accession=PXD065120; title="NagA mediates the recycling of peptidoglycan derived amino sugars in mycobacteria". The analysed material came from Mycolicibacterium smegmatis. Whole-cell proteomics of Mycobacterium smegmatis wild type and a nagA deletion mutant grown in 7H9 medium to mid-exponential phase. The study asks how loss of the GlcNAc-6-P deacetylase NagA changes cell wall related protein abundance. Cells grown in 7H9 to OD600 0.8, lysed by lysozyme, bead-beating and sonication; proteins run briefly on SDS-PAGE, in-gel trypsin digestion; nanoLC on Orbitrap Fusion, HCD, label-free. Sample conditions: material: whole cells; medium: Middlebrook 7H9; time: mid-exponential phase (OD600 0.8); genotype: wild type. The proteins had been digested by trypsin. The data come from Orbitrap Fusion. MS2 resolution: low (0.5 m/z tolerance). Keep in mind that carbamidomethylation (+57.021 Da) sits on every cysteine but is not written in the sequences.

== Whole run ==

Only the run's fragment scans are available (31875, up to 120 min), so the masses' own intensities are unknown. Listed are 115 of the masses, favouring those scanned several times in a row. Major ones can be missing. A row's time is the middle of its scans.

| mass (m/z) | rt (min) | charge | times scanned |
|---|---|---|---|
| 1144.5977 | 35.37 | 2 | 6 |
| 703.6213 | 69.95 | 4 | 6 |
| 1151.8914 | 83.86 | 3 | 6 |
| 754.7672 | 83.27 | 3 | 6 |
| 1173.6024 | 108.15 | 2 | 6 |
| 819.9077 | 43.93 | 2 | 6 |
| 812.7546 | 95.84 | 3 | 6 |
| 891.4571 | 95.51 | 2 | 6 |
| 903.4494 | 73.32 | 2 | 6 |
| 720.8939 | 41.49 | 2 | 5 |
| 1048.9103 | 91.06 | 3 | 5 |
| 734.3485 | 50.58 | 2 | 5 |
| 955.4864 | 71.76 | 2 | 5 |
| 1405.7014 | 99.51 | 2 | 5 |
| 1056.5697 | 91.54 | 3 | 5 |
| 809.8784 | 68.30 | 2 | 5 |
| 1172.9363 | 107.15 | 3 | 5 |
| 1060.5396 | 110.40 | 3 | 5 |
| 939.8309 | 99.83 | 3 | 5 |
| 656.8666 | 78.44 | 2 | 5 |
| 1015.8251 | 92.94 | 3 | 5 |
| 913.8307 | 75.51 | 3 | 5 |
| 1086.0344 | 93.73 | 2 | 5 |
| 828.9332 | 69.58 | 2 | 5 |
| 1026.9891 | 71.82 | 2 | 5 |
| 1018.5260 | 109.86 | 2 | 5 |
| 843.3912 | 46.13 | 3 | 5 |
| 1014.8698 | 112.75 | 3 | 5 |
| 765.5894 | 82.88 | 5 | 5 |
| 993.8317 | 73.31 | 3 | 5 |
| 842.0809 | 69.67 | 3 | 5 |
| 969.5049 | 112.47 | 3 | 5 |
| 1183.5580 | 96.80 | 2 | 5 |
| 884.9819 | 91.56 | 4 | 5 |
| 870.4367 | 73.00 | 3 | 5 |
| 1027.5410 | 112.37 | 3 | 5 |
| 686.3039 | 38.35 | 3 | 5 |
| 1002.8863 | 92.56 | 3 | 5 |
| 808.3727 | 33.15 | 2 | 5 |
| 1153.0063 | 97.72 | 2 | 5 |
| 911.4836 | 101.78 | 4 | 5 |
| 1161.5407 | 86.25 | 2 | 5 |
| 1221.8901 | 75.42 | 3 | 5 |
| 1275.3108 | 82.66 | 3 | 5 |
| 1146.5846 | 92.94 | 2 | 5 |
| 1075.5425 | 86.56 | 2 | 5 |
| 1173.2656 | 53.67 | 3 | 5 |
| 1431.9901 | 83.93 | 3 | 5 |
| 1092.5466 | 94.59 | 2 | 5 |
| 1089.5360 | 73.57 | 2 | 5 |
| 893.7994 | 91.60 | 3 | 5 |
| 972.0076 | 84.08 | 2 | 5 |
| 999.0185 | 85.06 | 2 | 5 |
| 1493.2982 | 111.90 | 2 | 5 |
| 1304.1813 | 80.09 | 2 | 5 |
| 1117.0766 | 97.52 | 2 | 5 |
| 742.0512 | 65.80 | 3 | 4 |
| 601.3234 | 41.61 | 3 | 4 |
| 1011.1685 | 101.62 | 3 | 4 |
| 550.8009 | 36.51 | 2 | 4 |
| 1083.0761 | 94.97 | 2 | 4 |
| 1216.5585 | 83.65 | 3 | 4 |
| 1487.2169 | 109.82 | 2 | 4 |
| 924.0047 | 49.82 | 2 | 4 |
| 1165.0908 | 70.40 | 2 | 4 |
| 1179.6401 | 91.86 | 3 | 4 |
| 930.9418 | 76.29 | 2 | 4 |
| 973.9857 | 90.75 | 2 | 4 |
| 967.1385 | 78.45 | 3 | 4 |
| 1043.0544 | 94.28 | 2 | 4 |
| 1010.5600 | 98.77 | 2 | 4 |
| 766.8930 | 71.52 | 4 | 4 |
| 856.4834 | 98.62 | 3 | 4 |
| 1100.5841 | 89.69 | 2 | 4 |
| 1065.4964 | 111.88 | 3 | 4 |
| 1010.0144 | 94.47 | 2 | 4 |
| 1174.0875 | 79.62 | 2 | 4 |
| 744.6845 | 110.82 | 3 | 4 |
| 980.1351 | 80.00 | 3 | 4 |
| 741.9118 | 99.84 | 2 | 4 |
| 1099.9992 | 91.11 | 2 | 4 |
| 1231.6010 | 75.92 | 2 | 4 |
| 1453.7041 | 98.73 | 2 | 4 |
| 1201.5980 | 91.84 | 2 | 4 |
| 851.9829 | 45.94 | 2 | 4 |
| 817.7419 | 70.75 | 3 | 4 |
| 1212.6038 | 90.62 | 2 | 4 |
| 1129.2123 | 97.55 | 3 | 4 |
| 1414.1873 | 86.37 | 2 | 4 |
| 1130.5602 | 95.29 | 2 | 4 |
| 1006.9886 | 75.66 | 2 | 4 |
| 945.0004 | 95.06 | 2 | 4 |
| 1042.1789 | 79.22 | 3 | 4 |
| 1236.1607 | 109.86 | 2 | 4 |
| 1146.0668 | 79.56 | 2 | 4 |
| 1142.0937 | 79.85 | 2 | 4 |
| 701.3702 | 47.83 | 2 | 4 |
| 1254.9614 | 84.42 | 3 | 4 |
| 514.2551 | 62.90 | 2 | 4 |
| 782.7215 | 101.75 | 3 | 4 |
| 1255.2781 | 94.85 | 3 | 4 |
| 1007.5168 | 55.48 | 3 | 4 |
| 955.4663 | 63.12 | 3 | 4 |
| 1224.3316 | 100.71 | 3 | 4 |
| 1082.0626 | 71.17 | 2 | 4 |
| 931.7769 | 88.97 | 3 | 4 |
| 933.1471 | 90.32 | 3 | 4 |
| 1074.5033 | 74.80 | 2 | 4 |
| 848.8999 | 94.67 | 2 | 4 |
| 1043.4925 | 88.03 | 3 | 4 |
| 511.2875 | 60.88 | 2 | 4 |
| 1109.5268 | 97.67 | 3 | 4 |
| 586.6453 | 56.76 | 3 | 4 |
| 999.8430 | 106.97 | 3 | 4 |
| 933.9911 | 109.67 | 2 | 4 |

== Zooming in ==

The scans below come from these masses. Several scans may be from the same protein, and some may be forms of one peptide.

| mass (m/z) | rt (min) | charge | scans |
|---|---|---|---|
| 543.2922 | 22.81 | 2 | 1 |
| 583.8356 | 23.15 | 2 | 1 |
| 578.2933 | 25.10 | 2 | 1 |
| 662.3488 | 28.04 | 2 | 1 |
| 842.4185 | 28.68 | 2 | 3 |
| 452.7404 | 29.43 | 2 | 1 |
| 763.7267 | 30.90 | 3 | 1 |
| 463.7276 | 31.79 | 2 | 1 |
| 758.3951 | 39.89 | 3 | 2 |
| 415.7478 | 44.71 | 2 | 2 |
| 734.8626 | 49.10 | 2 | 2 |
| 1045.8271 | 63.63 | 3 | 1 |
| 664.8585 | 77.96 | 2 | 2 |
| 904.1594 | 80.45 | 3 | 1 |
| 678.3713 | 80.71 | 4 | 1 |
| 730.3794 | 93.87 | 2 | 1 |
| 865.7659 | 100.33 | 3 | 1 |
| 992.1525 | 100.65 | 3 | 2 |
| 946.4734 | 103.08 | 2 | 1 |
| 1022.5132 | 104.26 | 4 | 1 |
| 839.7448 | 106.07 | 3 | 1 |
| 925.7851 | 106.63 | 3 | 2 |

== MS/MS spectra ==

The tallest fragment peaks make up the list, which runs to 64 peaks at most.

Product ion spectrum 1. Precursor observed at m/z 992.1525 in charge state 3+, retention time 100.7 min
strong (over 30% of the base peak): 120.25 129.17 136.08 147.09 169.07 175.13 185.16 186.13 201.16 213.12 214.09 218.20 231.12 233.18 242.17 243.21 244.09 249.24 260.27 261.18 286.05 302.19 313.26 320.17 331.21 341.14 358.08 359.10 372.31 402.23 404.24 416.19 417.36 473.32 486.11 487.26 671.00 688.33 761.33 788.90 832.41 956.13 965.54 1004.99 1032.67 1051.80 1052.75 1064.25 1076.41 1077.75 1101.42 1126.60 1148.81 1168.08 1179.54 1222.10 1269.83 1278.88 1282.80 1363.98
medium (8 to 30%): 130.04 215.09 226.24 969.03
Marked peaks: y1 +K at 147.09; y2 +A at 218.20; y4 +SV at 404.24; y7 +LED at 761.33; y8 +A at 832.41; y18^2+ at 1004.99; y24^2+ at 1278.88; y26^2+ +AV at 1363.98; b2 +FT at 249.24; b3 +A at 320.17; immonium F at 120.25; immonium Y at 136.08
Peptide: FTAVNFAAGSEQARYDEITAALEDSVAK, probability 0.90
Protein: asparagine synthase (glutamine-hydrolyzing) (asnB, A0R058)

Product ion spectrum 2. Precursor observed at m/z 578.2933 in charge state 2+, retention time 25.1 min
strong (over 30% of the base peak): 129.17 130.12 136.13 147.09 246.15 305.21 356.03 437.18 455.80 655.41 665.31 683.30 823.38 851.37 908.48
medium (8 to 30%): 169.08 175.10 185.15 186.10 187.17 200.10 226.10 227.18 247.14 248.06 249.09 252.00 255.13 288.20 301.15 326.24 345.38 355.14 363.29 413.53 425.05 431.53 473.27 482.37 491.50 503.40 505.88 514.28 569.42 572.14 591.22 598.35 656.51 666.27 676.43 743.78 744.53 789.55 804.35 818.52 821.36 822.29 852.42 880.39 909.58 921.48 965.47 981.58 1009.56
Marked peaks: y1 +K at 147.09; y3 +GT at 305.21; y5 +PA at 473.27; b5 at 683.30; b7 +PA at 851.37; b8 +G at 908.48; b9 +T at 1009.56; y1-H2O at 129.17; b2-H2O at 226.10; b2-NH3 at 227.18; b3-H2O at 355.14; b5-H2O at 665.31; a8 at 880.39; p-H2O^2+ at 569.42; immonium Y at 136.13; b7 13C at 852.42; b8 13C at 909.58
Peptide: SREYFPAGTK, probability 0.90
Protein: Lipoprotein lprQ (MSMEI_0907, I7FXB2)

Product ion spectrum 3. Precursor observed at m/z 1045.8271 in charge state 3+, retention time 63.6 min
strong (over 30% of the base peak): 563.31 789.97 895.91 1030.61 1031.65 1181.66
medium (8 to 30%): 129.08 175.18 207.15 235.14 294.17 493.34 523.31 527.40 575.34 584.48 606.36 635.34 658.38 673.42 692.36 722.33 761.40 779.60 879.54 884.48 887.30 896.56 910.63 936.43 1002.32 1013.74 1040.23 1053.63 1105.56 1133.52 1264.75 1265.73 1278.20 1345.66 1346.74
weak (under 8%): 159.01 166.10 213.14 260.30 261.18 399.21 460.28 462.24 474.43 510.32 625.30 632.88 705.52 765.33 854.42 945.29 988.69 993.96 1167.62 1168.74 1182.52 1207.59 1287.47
Marked peaks: y1 +R at 175.18; y4 +GFN at 493.34; y5 +L at 606.36; y6 +V at 705.52; y9 +PEV at 1030.61; y10 +H at 1167.62; y10^2+ at 584.48; y11 +P at 1264.75; y11^2+ at 632.88; y14^2+ +AEN at 789.97; y16^2+ +PD at 895.91; y18^2+ +PD at 1002.32; y23^2+ at 1287.47; b2 +HR at 294.17; b5 +GPD at 563.31; b6 +E at 692.36; b9^2+ +PGT at 474.43; b10 +W at 1133.52; b12 +PD at 1345.66; b12^2+ at 673.42; b14^2+ +PD at 779.60; b16^2+ +AE at 879.54; b17^2+ +N at 936.43; b19^2+ +PH at 1053.63; y23-H2O^2+ at 1278.20; a7 at 761.40; a10 at 1105.56; p-H2O^3+ at 1040.23; immonium W at 159.01; y9 13C at 1031.65; y10 13C at 1168.74; b12 13C at 1346.74
Peptide: HRGPDEPGTWPDPDAENPHPEVVLGFNR, probability 0.99
Protein: asparagine synthase (glutamine-hydrolyzing) (asnB, A0R058)

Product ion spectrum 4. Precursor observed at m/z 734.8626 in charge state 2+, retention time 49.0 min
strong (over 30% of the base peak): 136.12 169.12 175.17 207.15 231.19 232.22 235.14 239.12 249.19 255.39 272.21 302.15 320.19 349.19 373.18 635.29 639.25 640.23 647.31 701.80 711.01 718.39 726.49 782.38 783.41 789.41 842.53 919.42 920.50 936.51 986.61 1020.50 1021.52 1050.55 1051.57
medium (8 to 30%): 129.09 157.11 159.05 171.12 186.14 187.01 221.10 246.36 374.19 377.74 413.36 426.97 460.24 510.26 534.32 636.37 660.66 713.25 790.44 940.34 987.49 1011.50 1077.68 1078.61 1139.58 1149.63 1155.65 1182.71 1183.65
Marked peaks: y1 +R at 175.17; y2 +A at 246.36; y6 at 647.31; y7 +A at 718.39; y8 +A at 789.41; y9 +F at 936.51; y10 +N at 1050.55; y11 +V at 1149.63; b2 +FT at 249.19; b3 +A at 320.19; y1-H2O at 157.11; b2-H2O at 231.19; b3-H2O at 302.15; a2 at 221.10; y8 13C at 790.44; y10 13C at 1051.57
Peptide: FTAVNFAAGSEQAR, probability 0.99
Protein: asparagine synthase (glutamine-hydrolyzing) (asnB, A0R058)

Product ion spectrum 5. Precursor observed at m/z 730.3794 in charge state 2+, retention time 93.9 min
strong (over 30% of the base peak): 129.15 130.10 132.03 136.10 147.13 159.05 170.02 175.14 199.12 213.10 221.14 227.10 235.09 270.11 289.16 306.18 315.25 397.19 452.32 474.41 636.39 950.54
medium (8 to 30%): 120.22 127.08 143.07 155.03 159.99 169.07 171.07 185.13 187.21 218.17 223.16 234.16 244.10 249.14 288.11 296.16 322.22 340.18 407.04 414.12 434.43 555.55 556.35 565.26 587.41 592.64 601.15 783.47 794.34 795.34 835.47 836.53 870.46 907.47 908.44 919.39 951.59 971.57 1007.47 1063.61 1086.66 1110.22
Marked peaks: y1 +R at 175.14; y2 +L at 288.11; y3 +W at 474.41; y6 +LFT at 835.47; y7 +D at 950.54; y8 +I at 1063.61; y9^2+ +H at 601.15; b3 +MQH at 397.19; immonium F at 120.22; immonium W at 159.05; y6 13C at 836.53; y7 13C at 951.59
Peptide: MQHIDLFTWLR, probability 0.99
Protein: asparagine synthase (glutamine-hydrolyzing) (asnB, A0R058)

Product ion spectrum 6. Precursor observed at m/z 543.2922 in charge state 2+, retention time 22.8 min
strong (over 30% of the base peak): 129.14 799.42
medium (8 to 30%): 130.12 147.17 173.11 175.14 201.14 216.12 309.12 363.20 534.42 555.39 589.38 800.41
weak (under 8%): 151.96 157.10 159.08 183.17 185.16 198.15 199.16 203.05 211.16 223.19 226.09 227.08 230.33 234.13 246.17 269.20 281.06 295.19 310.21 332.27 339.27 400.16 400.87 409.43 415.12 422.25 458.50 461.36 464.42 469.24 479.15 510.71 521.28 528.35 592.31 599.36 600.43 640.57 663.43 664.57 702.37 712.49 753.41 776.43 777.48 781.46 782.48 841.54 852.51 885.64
Marked peaks: y1 +R at 175.14; y3 +GM at 363.20; y5 +PE at 589.38; y6 +L at 702.37; y7 +P at 799.42; b2 +AS at 159.08; y1-H2O at 157.10; y7-H2O at 781.46; b3-H2O at 269.20; p-H2O^2+ at 534.42; y7 13C at 800.41
Peptide: ASKPLPEGMR, probability 0.99
Protein: asparagine synthase (glutamine-hydrolyzing) (asnB, A0R058)

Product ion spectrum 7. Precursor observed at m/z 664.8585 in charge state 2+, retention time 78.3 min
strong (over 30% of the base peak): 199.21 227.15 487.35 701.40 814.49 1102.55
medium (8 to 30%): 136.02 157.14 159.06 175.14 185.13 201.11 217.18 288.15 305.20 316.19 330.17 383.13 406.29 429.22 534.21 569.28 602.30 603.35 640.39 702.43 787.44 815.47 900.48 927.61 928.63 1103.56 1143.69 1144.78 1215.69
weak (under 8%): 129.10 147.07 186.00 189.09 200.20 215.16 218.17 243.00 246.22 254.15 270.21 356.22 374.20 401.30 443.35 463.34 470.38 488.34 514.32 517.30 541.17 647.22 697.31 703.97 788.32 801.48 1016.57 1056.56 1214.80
Marked peaks: y1 +K at 147.07; y2 +A at 218.17; y3 +S at 305.20; y4 +T at 406.29; y5 +Y at 569.28; y6 +A at 640.39; y7 +F at 787.44; y8 +I at 900.48; y10 +SD at 1102.55; y11 +I at 1215.69; b2 +II at 227.15; b4 +SD at 429.22; y1-H2O at 129.10; y2-NH3 at 201.11; y3-NH3 at 288.15; a2 at 199.21; a4 at 401.30; a5 at 514.32; immonium Y at 136.02; y7 13C at 788.32; y10 13C at 1103.56
Peptide: IISDIFAYTSAK, probability 0.99
Protein: Probable methylmalonyl-CoA mutase large subunit (MSMEG_3159, A0QX36)

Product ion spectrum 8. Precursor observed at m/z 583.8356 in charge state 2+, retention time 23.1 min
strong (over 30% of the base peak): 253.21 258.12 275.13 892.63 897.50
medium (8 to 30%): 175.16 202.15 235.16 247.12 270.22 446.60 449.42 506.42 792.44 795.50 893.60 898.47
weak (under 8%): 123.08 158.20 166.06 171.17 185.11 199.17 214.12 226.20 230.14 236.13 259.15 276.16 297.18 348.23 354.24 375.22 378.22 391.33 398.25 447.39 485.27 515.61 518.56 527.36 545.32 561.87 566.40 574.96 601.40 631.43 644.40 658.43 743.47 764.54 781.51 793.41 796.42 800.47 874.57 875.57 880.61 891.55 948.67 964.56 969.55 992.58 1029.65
Marked peaks: y1 +R at 175.16; y2 +T at 276.16; y3 +V at 375.22; y5 +PE at 601.40; y7 +AA at 743.47; y8 +G at 800.47; y9 +P at 897.50; y9^2+ at 449.42; y10^2+ +R at 527.36; b2 +IR at 270.22; b6 at 566.40; b8 +PE at 792.44; b9 +V at 891.55; b9^2+ at 446.60; b10 +T at 992.58; y1-NH3 at 158.20; y2-H2O at 258.12; b2-NH3 at 253.21; b9-NH3 at 874.57; a10 at 964.56; p-H2O^2+ at 574.96; b8 13C at 793.41; y9 13C at 898.47
Peptide: IRPGAAPEVTR, probability 0.99
Protein: asparagine synthase (glutamine-hydrolyzing) (asnB, A0R058)

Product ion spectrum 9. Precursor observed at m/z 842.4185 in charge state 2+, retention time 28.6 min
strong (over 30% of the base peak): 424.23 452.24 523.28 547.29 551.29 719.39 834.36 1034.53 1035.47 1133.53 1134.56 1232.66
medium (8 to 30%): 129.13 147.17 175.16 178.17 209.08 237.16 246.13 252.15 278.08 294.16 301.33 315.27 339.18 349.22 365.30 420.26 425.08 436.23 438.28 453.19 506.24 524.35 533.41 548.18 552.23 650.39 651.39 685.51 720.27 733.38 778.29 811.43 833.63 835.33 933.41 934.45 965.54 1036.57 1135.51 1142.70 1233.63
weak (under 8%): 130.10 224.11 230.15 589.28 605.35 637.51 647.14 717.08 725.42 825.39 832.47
Marked peaks: y1 +R at 175.16; y2 +A at 246.13; y5 +TAE at 547.29; y7 +GD at 719.39; y8 +D at 834.36; y9 +V at 933.41; y10 +T at 1034.53; y11 +V at 1133.53; y12 +V at 1232.66; y13^2+ +H at 685.51; b3 +LSN at 315.27; b4 +H at 452.24; b5 +V at 551.29; b6 +V at 650.39; b9 +TVD at 965.54; b5-H2O at 533.41; b7-H2O at 733.38; b8-H2O at 832.47; a4 at 424.23; a5 at 523.28; p-H2O^2+ at 833.63; b4 13C at 453.19; b5 13C at 552.23; y7 13C at 720.27; y8 13C at 835.33; y9 13C at 934.45; y10 13C at 1035.47; y11 13C at 1134.56; y12 13C at 1233.63
Peptide: LSNHVVTVDGDTAEAR, probability 0.99
Protein: SnoaL-like domain-containing protein (MSMEI_6412, I7FV73)

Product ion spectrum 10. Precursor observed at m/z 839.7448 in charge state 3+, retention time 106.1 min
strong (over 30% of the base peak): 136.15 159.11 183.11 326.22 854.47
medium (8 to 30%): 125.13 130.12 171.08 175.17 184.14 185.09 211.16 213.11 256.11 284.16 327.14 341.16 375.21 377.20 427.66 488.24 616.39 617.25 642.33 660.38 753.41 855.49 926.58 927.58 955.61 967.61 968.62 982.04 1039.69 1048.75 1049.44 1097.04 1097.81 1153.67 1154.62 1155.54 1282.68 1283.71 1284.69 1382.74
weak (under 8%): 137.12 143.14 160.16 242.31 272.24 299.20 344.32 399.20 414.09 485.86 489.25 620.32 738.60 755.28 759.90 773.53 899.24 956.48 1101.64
Marked peaks: y1 +R at 175.17; y3 +AE at 375.21; y4 +L at 488.24; y5 +Q at 616.39; y6 +H at 753.41; y6^2+ at 377.20; y7 +T at 854.47; y8 +L at 967.61; y9 +W at 1153.67; y10 +E at 1282.68; y10^2+ at 642.33; y15^2+ at 926.58; b2 +PI at 211.16; b3 +D at 326.22; a2 at 183.11; immonium Y at 136.15; immonium W at 159.11; y4 13C at 489.25; y7 13C at 855.49; y8 13C at 968.62; y10 13C at 1283.71
Peptide: PIDPWGGSYYVEWLTHQLAER, probability 0.99
Protein: Probable methylmalonyl-CoA mutase large subunit (MSMEG_3159, A0QX36)

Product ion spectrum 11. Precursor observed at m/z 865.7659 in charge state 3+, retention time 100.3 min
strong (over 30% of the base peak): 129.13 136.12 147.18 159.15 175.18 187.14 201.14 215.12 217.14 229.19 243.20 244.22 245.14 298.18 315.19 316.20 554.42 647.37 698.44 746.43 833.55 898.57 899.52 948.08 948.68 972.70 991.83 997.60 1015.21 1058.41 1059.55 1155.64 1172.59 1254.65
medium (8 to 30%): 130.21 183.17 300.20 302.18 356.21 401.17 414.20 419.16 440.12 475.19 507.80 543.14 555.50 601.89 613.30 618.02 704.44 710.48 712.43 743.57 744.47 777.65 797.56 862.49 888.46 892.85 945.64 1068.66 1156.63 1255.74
Marked peaks: y1 +R at 175.18; y3 +LM at 419.16; y6 +AAH at 698.44; y8 +AE at 898.57; y9 +V at 997.60; y10 +A at 1068.66; y11 +S at 1155.64; y12 +V at 1254.65; y19^2+ at 948.08; y20^2+ +S at 991.83; b2 +AD at 187.14; b3 +Q at 315.19; b4 +V at 414.20; b3-NH3 at 298.18; a2 at 159.15; y11 13C at 1156.63; y12 13C at 1255.74
Peptide: ADQVEASPGTGSQLVSAVAEAAHLMR, probability 0.99
Protein: asparagine synthase (glutamine-hydrolyzing) (asnB, A0R058)

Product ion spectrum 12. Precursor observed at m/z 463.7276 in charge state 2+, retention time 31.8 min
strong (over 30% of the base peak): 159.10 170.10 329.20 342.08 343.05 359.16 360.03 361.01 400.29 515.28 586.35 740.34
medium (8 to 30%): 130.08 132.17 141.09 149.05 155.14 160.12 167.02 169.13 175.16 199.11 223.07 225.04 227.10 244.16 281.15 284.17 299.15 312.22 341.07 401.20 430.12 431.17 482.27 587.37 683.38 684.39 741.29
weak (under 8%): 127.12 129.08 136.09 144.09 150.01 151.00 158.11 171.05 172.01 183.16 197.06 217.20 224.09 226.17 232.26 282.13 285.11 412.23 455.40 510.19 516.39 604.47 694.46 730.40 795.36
Marked peaks: y1 +R at 175.16; y2 +G at 232.26; y3 +P at 329.20; y4 +A at 400.29; y5 +D at 515.28; y6 +A at 586.35; y7 +P at 683.38; y7^2+ at 342.08; y8 +G at 740.34; b2 +WG at 244.16; b3 +P at 341.07; b4 +A at 412.23; y1-NH3 at 158.11; y3-NH3 at 312.22; y4 13C at 401.20; y5 13C at 516.39; y6 13C at 587.37; y7 13C at 684.39; y8 13C at 741.29
Peptide: WGPADAPGR, probability 0.99
Protein: asparagine synthase (glutamine-hydrolyzing) (asnB, A0R058)

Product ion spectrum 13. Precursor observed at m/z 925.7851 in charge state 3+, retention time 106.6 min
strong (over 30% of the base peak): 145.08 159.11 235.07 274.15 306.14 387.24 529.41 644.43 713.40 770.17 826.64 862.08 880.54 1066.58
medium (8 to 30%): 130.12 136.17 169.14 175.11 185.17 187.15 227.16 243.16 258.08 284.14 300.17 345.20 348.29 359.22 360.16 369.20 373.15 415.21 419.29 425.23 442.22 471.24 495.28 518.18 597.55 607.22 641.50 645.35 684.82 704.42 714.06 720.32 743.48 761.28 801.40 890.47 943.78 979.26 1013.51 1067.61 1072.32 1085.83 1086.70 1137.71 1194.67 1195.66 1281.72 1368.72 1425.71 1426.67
Marked peaks: y1 +R at 175.11; y3 +AV at 345.20; y5 +LA at 529.41; y6 +D at 644.43; y7 +V at 743.48; y8 +H at 880.54; y10 +GE at 1066.58; y11 +A at 1137.71; y12 +G at 1194.67; y13 +S at 1281.72; y13^2+ at 641.50; y14 +S at 1368.72; y14^2+ at 684.82; y15 +G at 1425.71; y15^2+ at 713.40; y16^2+ +I at 770.17; y17^2+ +L at 826.64; y18^2+ +A at 862.08; y19^2+ +Y at 943.78; y20^2+ +A at 979.26; y21^2+ +W at 1072.32; b2 +SG at 145.08; b4 +EL at 387.24; b5 +M at 518.18; b8 +DWA at 890.47; b4-H2O at 369.20; b7-H2O at 801.40; a4 at 359.22; b3 or y2 at 274.15; b13^2+ or y15-H2O^2+ at 704.42; immonium Y at 136.17; immonium W at 159.11; y6 13C at 645.35; y10 13C at 1067.61; y12 13C at 1195.66; y15 13C at 1426.67
Peptide: SGELMDWAYALIGSSGAGEHVDLAAVR, probability 0.99
Protein: asparagine synthase (glutamine-hydrolyzing) (asnB, A0R058)

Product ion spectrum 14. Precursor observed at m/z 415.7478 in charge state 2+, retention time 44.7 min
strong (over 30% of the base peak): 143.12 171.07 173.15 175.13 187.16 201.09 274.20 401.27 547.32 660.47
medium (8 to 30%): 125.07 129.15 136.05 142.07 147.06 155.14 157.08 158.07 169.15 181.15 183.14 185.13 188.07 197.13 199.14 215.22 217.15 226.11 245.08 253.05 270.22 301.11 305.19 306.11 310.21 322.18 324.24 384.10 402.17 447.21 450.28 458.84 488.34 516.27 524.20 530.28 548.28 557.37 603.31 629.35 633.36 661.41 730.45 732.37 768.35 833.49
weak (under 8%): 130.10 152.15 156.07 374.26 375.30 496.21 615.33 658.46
Marked peaks: y1 +R at 175.13; y2 +F at 322.18; y3 +Q at 450.28; y4 +P at 547.32; y4^2+ at 274.20; y5 +L at 660.47; b2 +AV at 171.07; y1-H2O at 157.08; y1-NH3 at 158.07; y2-NH3 at 305.19; y4-NH3 at 530.28; a2 at 143.12; y4 13C at 548.28; y5 13C at 661.41
Peptide: AVLPQFR, probability 0.98
Protein: asparagine synthase (glutamine-hydrolyzing) (asnB, A0R058)

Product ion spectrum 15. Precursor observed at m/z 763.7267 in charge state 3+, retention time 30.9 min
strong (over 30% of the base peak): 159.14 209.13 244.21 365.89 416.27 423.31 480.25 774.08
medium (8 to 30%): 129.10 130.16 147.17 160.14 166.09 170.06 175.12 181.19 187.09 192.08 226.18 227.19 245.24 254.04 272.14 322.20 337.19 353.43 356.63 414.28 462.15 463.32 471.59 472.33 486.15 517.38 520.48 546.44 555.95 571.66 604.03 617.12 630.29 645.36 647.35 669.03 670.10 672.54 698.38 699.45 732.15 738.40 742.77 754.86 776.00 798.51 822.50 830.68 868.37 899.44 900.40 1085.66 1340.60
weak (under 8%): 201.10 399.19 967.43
Marked peaks: y1 +K at 147.17; y2 +P at 244.21; y4 +GI at 414.28; y5^2+ +E at 272.14; y6 +S at 630.29; b2 +AH at 209.13; b3 +I at 322.20; b14^2+ at 738.40; b15^2+ +A at 774.08; b16^2+ +I at 830.68; b19^2+ +SEG at 967.43; y1-H2O at 129.10; a2 at 181.19
Peptide: AHIKEVAEHGGM[Oxidation]AQAISEGIPK, probability 0.99
Protein: Probable methylmalonyl-CoA mutase large subunit (MSMEG_3159, A0QX36)

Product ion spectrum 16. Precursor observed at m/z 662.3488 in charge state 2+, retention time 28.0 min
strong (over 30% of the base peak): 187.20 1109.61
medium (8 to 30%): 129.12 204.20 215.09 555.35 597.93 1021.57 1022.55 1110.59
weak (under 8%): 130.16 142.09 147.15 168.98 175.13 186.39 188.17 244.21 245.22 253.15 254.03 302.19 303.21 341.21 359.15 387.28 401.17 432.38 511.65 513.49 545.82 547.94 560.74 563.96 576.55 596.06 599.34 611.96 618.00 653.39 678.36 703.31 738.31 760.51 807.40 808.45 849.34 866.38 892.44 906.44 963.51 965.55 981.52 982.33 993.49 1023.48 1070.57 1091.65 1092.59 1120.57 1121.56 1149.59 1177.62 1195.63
Marked peaks: y1 +K at 147.15; y2 +G at 204.20; y3 +V at 303.21; y4 +E at 432.38; y6 +RD at 703.31; y7 +Y at 866.38; y8 +V at 965.55; y9 +G at 1022.55; y10 +S at 1109.61; y10^2+ at 555.35; y11^2+ +I at 611.96; b2 +TI at 215.09; b3 +S at 302.19; b4 +G at 359.15; b8 at 892.44; b9 +E at 1021.57; b10 +V at 1120.57; b11 +G at 1177.62; y1-H2O at 129.12; y7-NH3 at 849.34; y10-H2O at 1091.65; b4-H2O at 341.21; b7-NH3 at 760.51; a2 at 187.20; a9 at 993.49; a11 at 1149.59; p-H2O^2+ at 653.39; y9 13C at 1023.48; y10 13C at 1110.59
Peptide: TISGVYRDEVGK, probability 0.99
Protein: Probable methylmalonyl-CoA mutase large subunit (MSMEG_3159, A0QX36)

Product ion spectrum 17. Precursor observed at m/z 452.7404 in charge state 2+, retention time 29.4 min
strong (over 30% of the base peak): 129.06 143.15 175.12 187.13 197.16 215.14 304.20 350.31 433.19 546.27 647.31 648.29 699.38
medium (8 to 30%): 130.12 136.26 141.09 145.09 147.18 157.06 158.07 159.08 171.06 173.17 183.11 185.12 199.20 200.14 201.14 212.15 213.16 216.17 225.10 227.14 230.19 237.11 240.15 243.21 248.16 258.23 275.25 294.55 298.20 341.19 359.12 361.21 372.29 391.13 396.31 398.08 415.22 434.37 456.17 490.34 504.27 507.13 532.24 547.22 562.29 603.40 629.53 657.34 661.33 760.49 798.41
Marked peaks: y1 +R at 175.12; y2 +E at 304.20; y3 +E at 433.19; y4 +L at 546.27; y5 +T at 647.31; y6 +L at 760.49; b2 +GS at 145.09; b3 +L at 258.23; b4 +T at 359.12; y1-H2O at 157.06; b3-H2O at 240.15; b4-H2O at 341.19; a3 at 230.19; y3-H2O or y7-H2O^2+ at 415.22; y3 13C at 434.37; y4 13C at 547.22; y5 13C at 648.29
Peptide: GSLTLEER, probability 0.99
Protein: asparagine synthase (glutamine-hydrolyzing) (asnB, A0R058)

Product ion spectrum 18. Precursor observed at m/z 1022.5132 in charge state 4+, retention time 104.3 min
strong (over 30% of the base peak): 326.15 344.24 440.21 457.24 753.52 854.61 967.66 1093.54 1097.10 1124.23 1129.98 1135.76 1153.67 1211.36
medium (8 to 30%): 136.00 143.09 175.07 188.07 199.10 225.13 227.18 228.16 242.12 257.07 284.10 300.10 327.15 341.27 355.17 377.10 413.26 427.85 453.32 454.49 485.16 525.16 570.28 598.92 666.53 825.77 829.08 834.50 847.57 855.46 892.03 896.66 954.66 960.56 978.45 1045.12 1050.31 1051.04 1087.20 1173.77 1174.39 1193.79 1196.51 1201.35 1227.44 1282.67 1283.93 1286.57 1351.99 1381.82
Compared with scan 10, this peptide measures about 1569.81 Da heavier. Recurring here: scan 10's y1, y6, y7, y8, y9 and y10.
Marked peaks: y1 +R at 175.07; y6 at 753.52; y7 +T at 854.61; y7^2+ at 427.85; y8 +L at 967.66; y9 +W at 1153.67; y10 +E at 1282.67; y11 +V at 1381.82; y22^3+ at 892.03; y25^3+ +GTT at 978.45; y29^3+ at 1135.76; b3 +NTQ at 344.24; b4 +L at 457.24; b5 +L at 570.28; b2-NH3 at 199.10; b3-H2O at 326.15; b4-NH3 at 440.21; b6-NH3 at 666.53; a2 or y3^2+ at 188.07; immonium Y at 136.00; y7 13C at 855.46
Peptide: NTQLLLQQESGTTRPIDPWGGSYYVEWLTHQLAER, probability 0.99
Protein: Probable methylmalonyl-CoA mutase large subunit (MSMEG_3159, A0QX36)

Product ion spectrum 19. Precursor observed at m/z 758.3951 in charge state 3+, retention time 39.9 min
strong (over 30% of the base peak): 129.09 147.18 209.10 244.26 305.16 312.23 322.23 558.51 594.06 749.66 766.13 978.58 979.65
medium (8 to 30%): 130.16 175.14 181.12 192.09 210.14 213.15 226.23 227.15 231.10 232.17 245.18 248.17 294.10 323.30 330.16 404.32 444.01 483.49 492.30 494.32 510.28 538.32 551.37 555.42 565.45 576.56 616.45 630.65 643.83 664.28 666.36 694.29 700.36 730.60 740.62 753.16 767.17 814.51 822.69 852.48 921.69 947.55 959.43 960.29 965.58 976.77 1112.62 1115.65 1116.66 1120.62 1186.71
Against scan 15, the neutral mass is about 15.99 Da lighter. Recurring here: scan 15's b2, b3, y1 and y2. Shifted by that mass, divided by the ion's charge: that scan's b14^2+ to 730.60, b15^2+ to 766.13, b16^2+ to 822.69.
Marked peaks: y1 +K at 147.18; y2 +P at 244.26; y8 at 814.51; y19^2+ at 976.77; b2 +AH at 209.10; b3 +I at 322.23; b7 at 749.66; b11^2+ at 565.45; b13^2+ +MA at 666.36; b14^2+ +Q at 730.60; b15^2+ +A at 766.13; b16^2+ +I at 822.69; y1-H2O at 129.09; b18-H2O^2+ at 921.69; a2 at 181.12; a5 at 551.37
Peptide: AHIKEVAEHGGMAQAISEGIPK, probability 0.99
Protein: Probable methylmalonyl-CoA mutase large subunit (MSMEG_3159, A0QX36)

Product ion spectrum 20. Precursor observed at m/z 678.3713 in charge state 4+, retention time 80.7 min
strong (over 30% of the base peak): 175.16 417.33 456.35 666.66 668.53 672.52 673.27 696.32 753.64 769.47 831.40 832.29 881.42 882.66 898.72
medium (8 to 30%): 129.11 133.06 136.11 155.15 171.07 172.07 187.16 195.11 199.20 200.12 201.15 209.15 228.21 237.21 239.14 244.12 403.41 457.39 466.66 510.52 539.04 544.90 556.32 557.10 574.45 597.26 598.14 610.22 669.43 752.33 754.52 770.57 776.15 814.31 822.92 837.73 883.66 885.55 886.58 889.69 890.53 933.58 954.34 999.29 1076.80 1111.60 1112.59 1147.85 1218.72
Marked peaks: y1 +R at 175.16; y4 +PAL at 456.35; y6 +LV at 668.53; y7 +T at 769.47; y8 +L at 882.66; y9^2+ +H at 510.52; y10 +G at 1076.80; y10^2+ at 539.04; y11 +A at 1147.85; y11^2+ at 574.45; y12 +A at 1218.72; y13^2+ +L at 666.66; y15^2+ +SS at 753.64; y17^2+ +GV at 831.40; y18^2+ +V at 881.42; y20^2+ +HV at 999.29; y23^3+ +NDV at 776.15; y24^3+ +D at 814.31; b2 +QA at 200.12; b6-H2O at 597.26; b7-H2O at 696.32; a2 at 172.07; y4 13C at 457.39; y7 13C at 770.57; y8 13C at 883.66
Peptide: QAADNDVHVVGVSSLAAGHLTLVPALR, probability 0.99
Protein: Probable methylmalonyl-CoA mutase large subunit (MSMEG_3159, A0QX36)

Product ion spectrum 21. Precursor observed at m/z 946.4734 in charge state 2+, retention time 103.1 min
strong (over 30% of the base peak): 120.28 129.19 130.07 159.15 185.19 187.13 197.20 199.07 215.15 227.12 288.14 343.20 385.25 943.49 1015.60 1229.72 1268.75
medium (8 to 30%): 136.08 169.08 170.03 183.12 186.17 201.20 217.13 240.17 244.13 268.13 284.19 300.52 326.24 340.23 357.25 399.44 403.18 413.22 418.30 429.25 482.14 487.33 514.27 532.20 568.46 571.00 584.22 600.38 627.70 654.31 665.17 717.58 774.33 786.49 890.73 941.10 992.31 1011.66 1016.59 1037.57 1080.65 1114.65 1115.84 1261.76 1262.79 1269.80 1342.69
Marked peaks: y5 at 487.33; y8 +SAE at 774.33; y11 +AVA at 1015.60; y12 +V at 1114.65; y13 +D at 1229.72; y14 +I at 1342.69; b2 +EG at 187.13; b2-H2O at 169.08; b4-H2O at 403.18; b5-H2O at 532.20; a2 at 159.15; immonium F at 120.28; y11 13C at 1016.59; y12 13C at 1115.84
Peptide: EGFSEIDVAVASAEAIGAR, probability 0.90
Protein: asparagine synthase (glutamine-hydrolyzing) (asnB, A0R058)

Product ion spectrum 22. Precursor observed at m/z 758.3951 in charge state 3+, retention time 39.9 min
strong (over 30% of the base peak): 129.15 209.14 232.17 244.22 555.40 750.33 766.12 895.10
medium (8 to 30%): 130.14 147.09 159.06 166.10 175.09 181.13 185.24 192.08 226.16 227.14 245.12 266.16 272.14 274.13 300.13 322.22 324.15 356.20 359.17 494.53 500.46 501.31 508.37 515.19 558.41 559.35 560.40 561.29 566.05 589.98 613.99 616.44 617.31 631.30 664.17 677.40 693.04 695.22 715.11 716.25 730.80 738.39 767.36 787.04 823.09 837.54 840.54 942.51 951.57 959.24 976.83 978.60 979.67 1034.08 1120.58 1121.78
The same precursor as scan 19 and at about the same time. Shared peaks include scan 19's b2, b3, b15^2+, y1, y2 and y19^2+.
Marked peaks: y1 +K at 147.09; y2 +P at 244.22; y5^2+ +EGI at 272.14; y9 at 942.51; y19^2+ at 976.83; b2 +AH at 209.14; b3 +I at 322.22; b9^2+ at 508.37; b12^2+ +GGM at 631.30; b15^2+ +AQA at 766.12; b19^2+ at 959.24; y1-H2O at 129.15; a2 at 181.13
Peptide: AHIKEVAEHGGMAQAISEGIPK, probability 0.99
Protein: Probable methylmalonyl-CoA mutase large subunit (MSMEG_3159, A0QX36)

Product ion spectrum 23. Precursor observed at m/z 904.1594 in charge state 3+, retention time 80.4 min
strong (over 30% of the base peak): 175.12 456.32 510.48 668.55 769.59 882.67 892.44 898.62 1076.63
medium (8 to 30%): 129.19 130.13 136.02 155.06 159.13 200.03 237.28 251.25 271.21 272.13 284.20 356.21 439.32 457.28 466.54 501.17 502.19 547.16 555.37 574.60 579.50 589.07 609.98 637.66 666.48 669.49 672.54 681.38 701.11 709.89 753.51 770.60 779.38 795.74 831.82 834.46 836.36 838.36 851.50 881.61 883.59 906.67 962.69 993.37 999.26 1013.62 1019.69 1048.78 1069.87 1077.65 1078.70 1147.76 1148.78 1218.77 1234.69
The same neutral mass as scan 20, at another charge and at about the same time. Shared peaks include that scan's y9^2+, y10, y11, y11^2+, y12, y15^2+, y17^2+ and y20^2+.
Marked peaks: y1 +R at 175.12; y4 +PAL at 456.32; y5 +V at 555.37; y6 +L at 668.55; y7 +T at 769.59; y8 +L at 882.67; y9 +H at 1019.69; y9^2+ at 510.48; y10 +G at 1076.63; y11 +A at 1147.76; y11^2+ at 574.60; y12 +A at 1218.77; y12^2+ at 609.98; y14^2+ +SL at 709.89; y15^2+ +S at 753.51; y17^2+ +GV at 831.82; y20^2+ +HVV at 999.26; y21^2+ +V at 1048.78; b3 +QAA at 271.21; b8 at 851.50; b22^2+ at 1078.70; y4-NH3 at 439.32; y14-H2O^2+ at 701.11; b20-H2O^2+ at 962.69; y13^2+ or y20^3+ at 666.48; y4 13C at 457.28; y6 13C at 669.49; y7 13C at 770.60; y8 13C at 883.59; y10 13C at 1077.65; y11 13C at 1148.78
Peptide: QAADNDVHVVGVSSLAAGHLTLVPALR, probability 0.99
Protein: Probable methylmalonyl-CoA mutase large subunit (MSMEG_3159, A0QX36)

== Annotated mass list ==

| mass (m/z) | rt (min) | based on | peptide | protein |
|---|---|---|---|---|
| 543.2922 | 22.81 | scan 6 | ASKPLPEGMR | asnB |
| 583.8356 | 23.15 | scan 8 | IRPGAAPEVTR | asnB |
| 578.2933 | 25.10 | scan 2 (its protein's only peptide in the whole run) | SREYFPAGTK | Lipoprotein lprQ (I7FXB2) (rests on one peptide) |
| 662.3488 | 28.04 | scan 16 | TISGVYRDEVGK | Probable methylmalonyl-CoA mutase large subunit (A0QX36) |
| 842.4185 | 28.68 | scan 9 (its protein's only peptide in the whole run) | LSNHVVTVDGDTAEAR | SnoaL-like domain-containing protein (I7FV73) (rests on one peptide) |
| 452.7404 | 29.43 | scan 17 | GSLTLEER | asnB |
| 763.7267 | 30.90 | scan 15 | AHIKEVAEHGGM[Oxidation]AQAISEGIPK | Probable methylmalonyl-CoA mutase large subunit (A0QX36) |
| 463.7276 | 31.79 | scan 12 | WGPADAPGR | asnB |
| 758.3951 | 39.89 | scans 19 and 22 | AHIKEVAEHGGMAQAISEGIPK | Probable methylmalonyl-CoA mutase large subunit (A0QX36) |
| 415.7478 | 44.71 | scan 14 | AVLPQFR | asnB |
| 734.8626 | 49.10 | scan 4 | FTAVNFAAGSEQAR | asnB |
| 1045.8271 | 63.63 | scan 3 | HRGPDEPGTWPDPDAENPHPEVVLGFNR | asnB |
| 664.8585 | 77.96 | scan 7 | IISDIFAYTSAK | Probable methylmalonyl-CoA mutase large subunit (A0QX36) |
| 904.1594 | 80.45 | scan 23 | QAADNDVHVVGVSSLAAGHLTLVPALR | Probable methylmalonyl-CoA mutase large subunit (A0QX36) |
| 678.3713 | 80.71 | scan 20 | QAADNDVHVVGVSSLAAGHLTLVPALR | Probable methylmalonyl-CoA mutase large subunit (A0QX36) |
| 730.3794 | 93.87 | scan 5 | MQHIDLFTWLR | asnB |
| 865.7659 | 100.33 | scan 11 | ADQVEASPGTGSQLVSAVAEAAHLMR | asnB |
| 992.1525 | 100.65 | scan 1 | FTAVNFAAGSEQARYDEITAALEDSVAK | asnB |
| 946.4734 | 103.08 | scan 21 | EGFSEIDVAVASAEAIGAR | asnB |
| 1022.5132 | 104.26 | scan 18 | NTQLLLQQESGTTRPIDPWGGSYYVEWLTHQLAER | Probable methylmalonyl-CoA mutase large subunit (A0QX36) |
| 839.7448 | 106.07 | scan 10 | PIDPWGGSYYVEWLTHQLAER | Probable methylmalonyl-CoA mutase large subunit (A0QX36) |
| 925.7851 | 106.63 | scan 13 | SGELMDWAYALIGSSGAGEHVDLAAVR | asnB |

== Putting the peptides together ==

- Scans 1, 3, 4, 5, 6, 8, 11, 12, 13, 14, 17 and 21: 12 peptides of asparagine synthase (glutamine-hydrolyzing) (asnB, A0R058). These scans cover residues 14-67, 82-90, 235-245, 251-278, 320-338, 425-434, 442-449, 464-470, 495-505 and 584-610 of its 658 residues.
- Scans 7, 10, 15, 16, 18, 19, 20, 22 and 23: 6 peptides of Probable methylmalonyl-CoA mutase large subunit (MSMEG_3159, A0QX36). These scans cover residues 237-248, 402-436, 439-460, 585-596 and 663-689 of its 751 residues.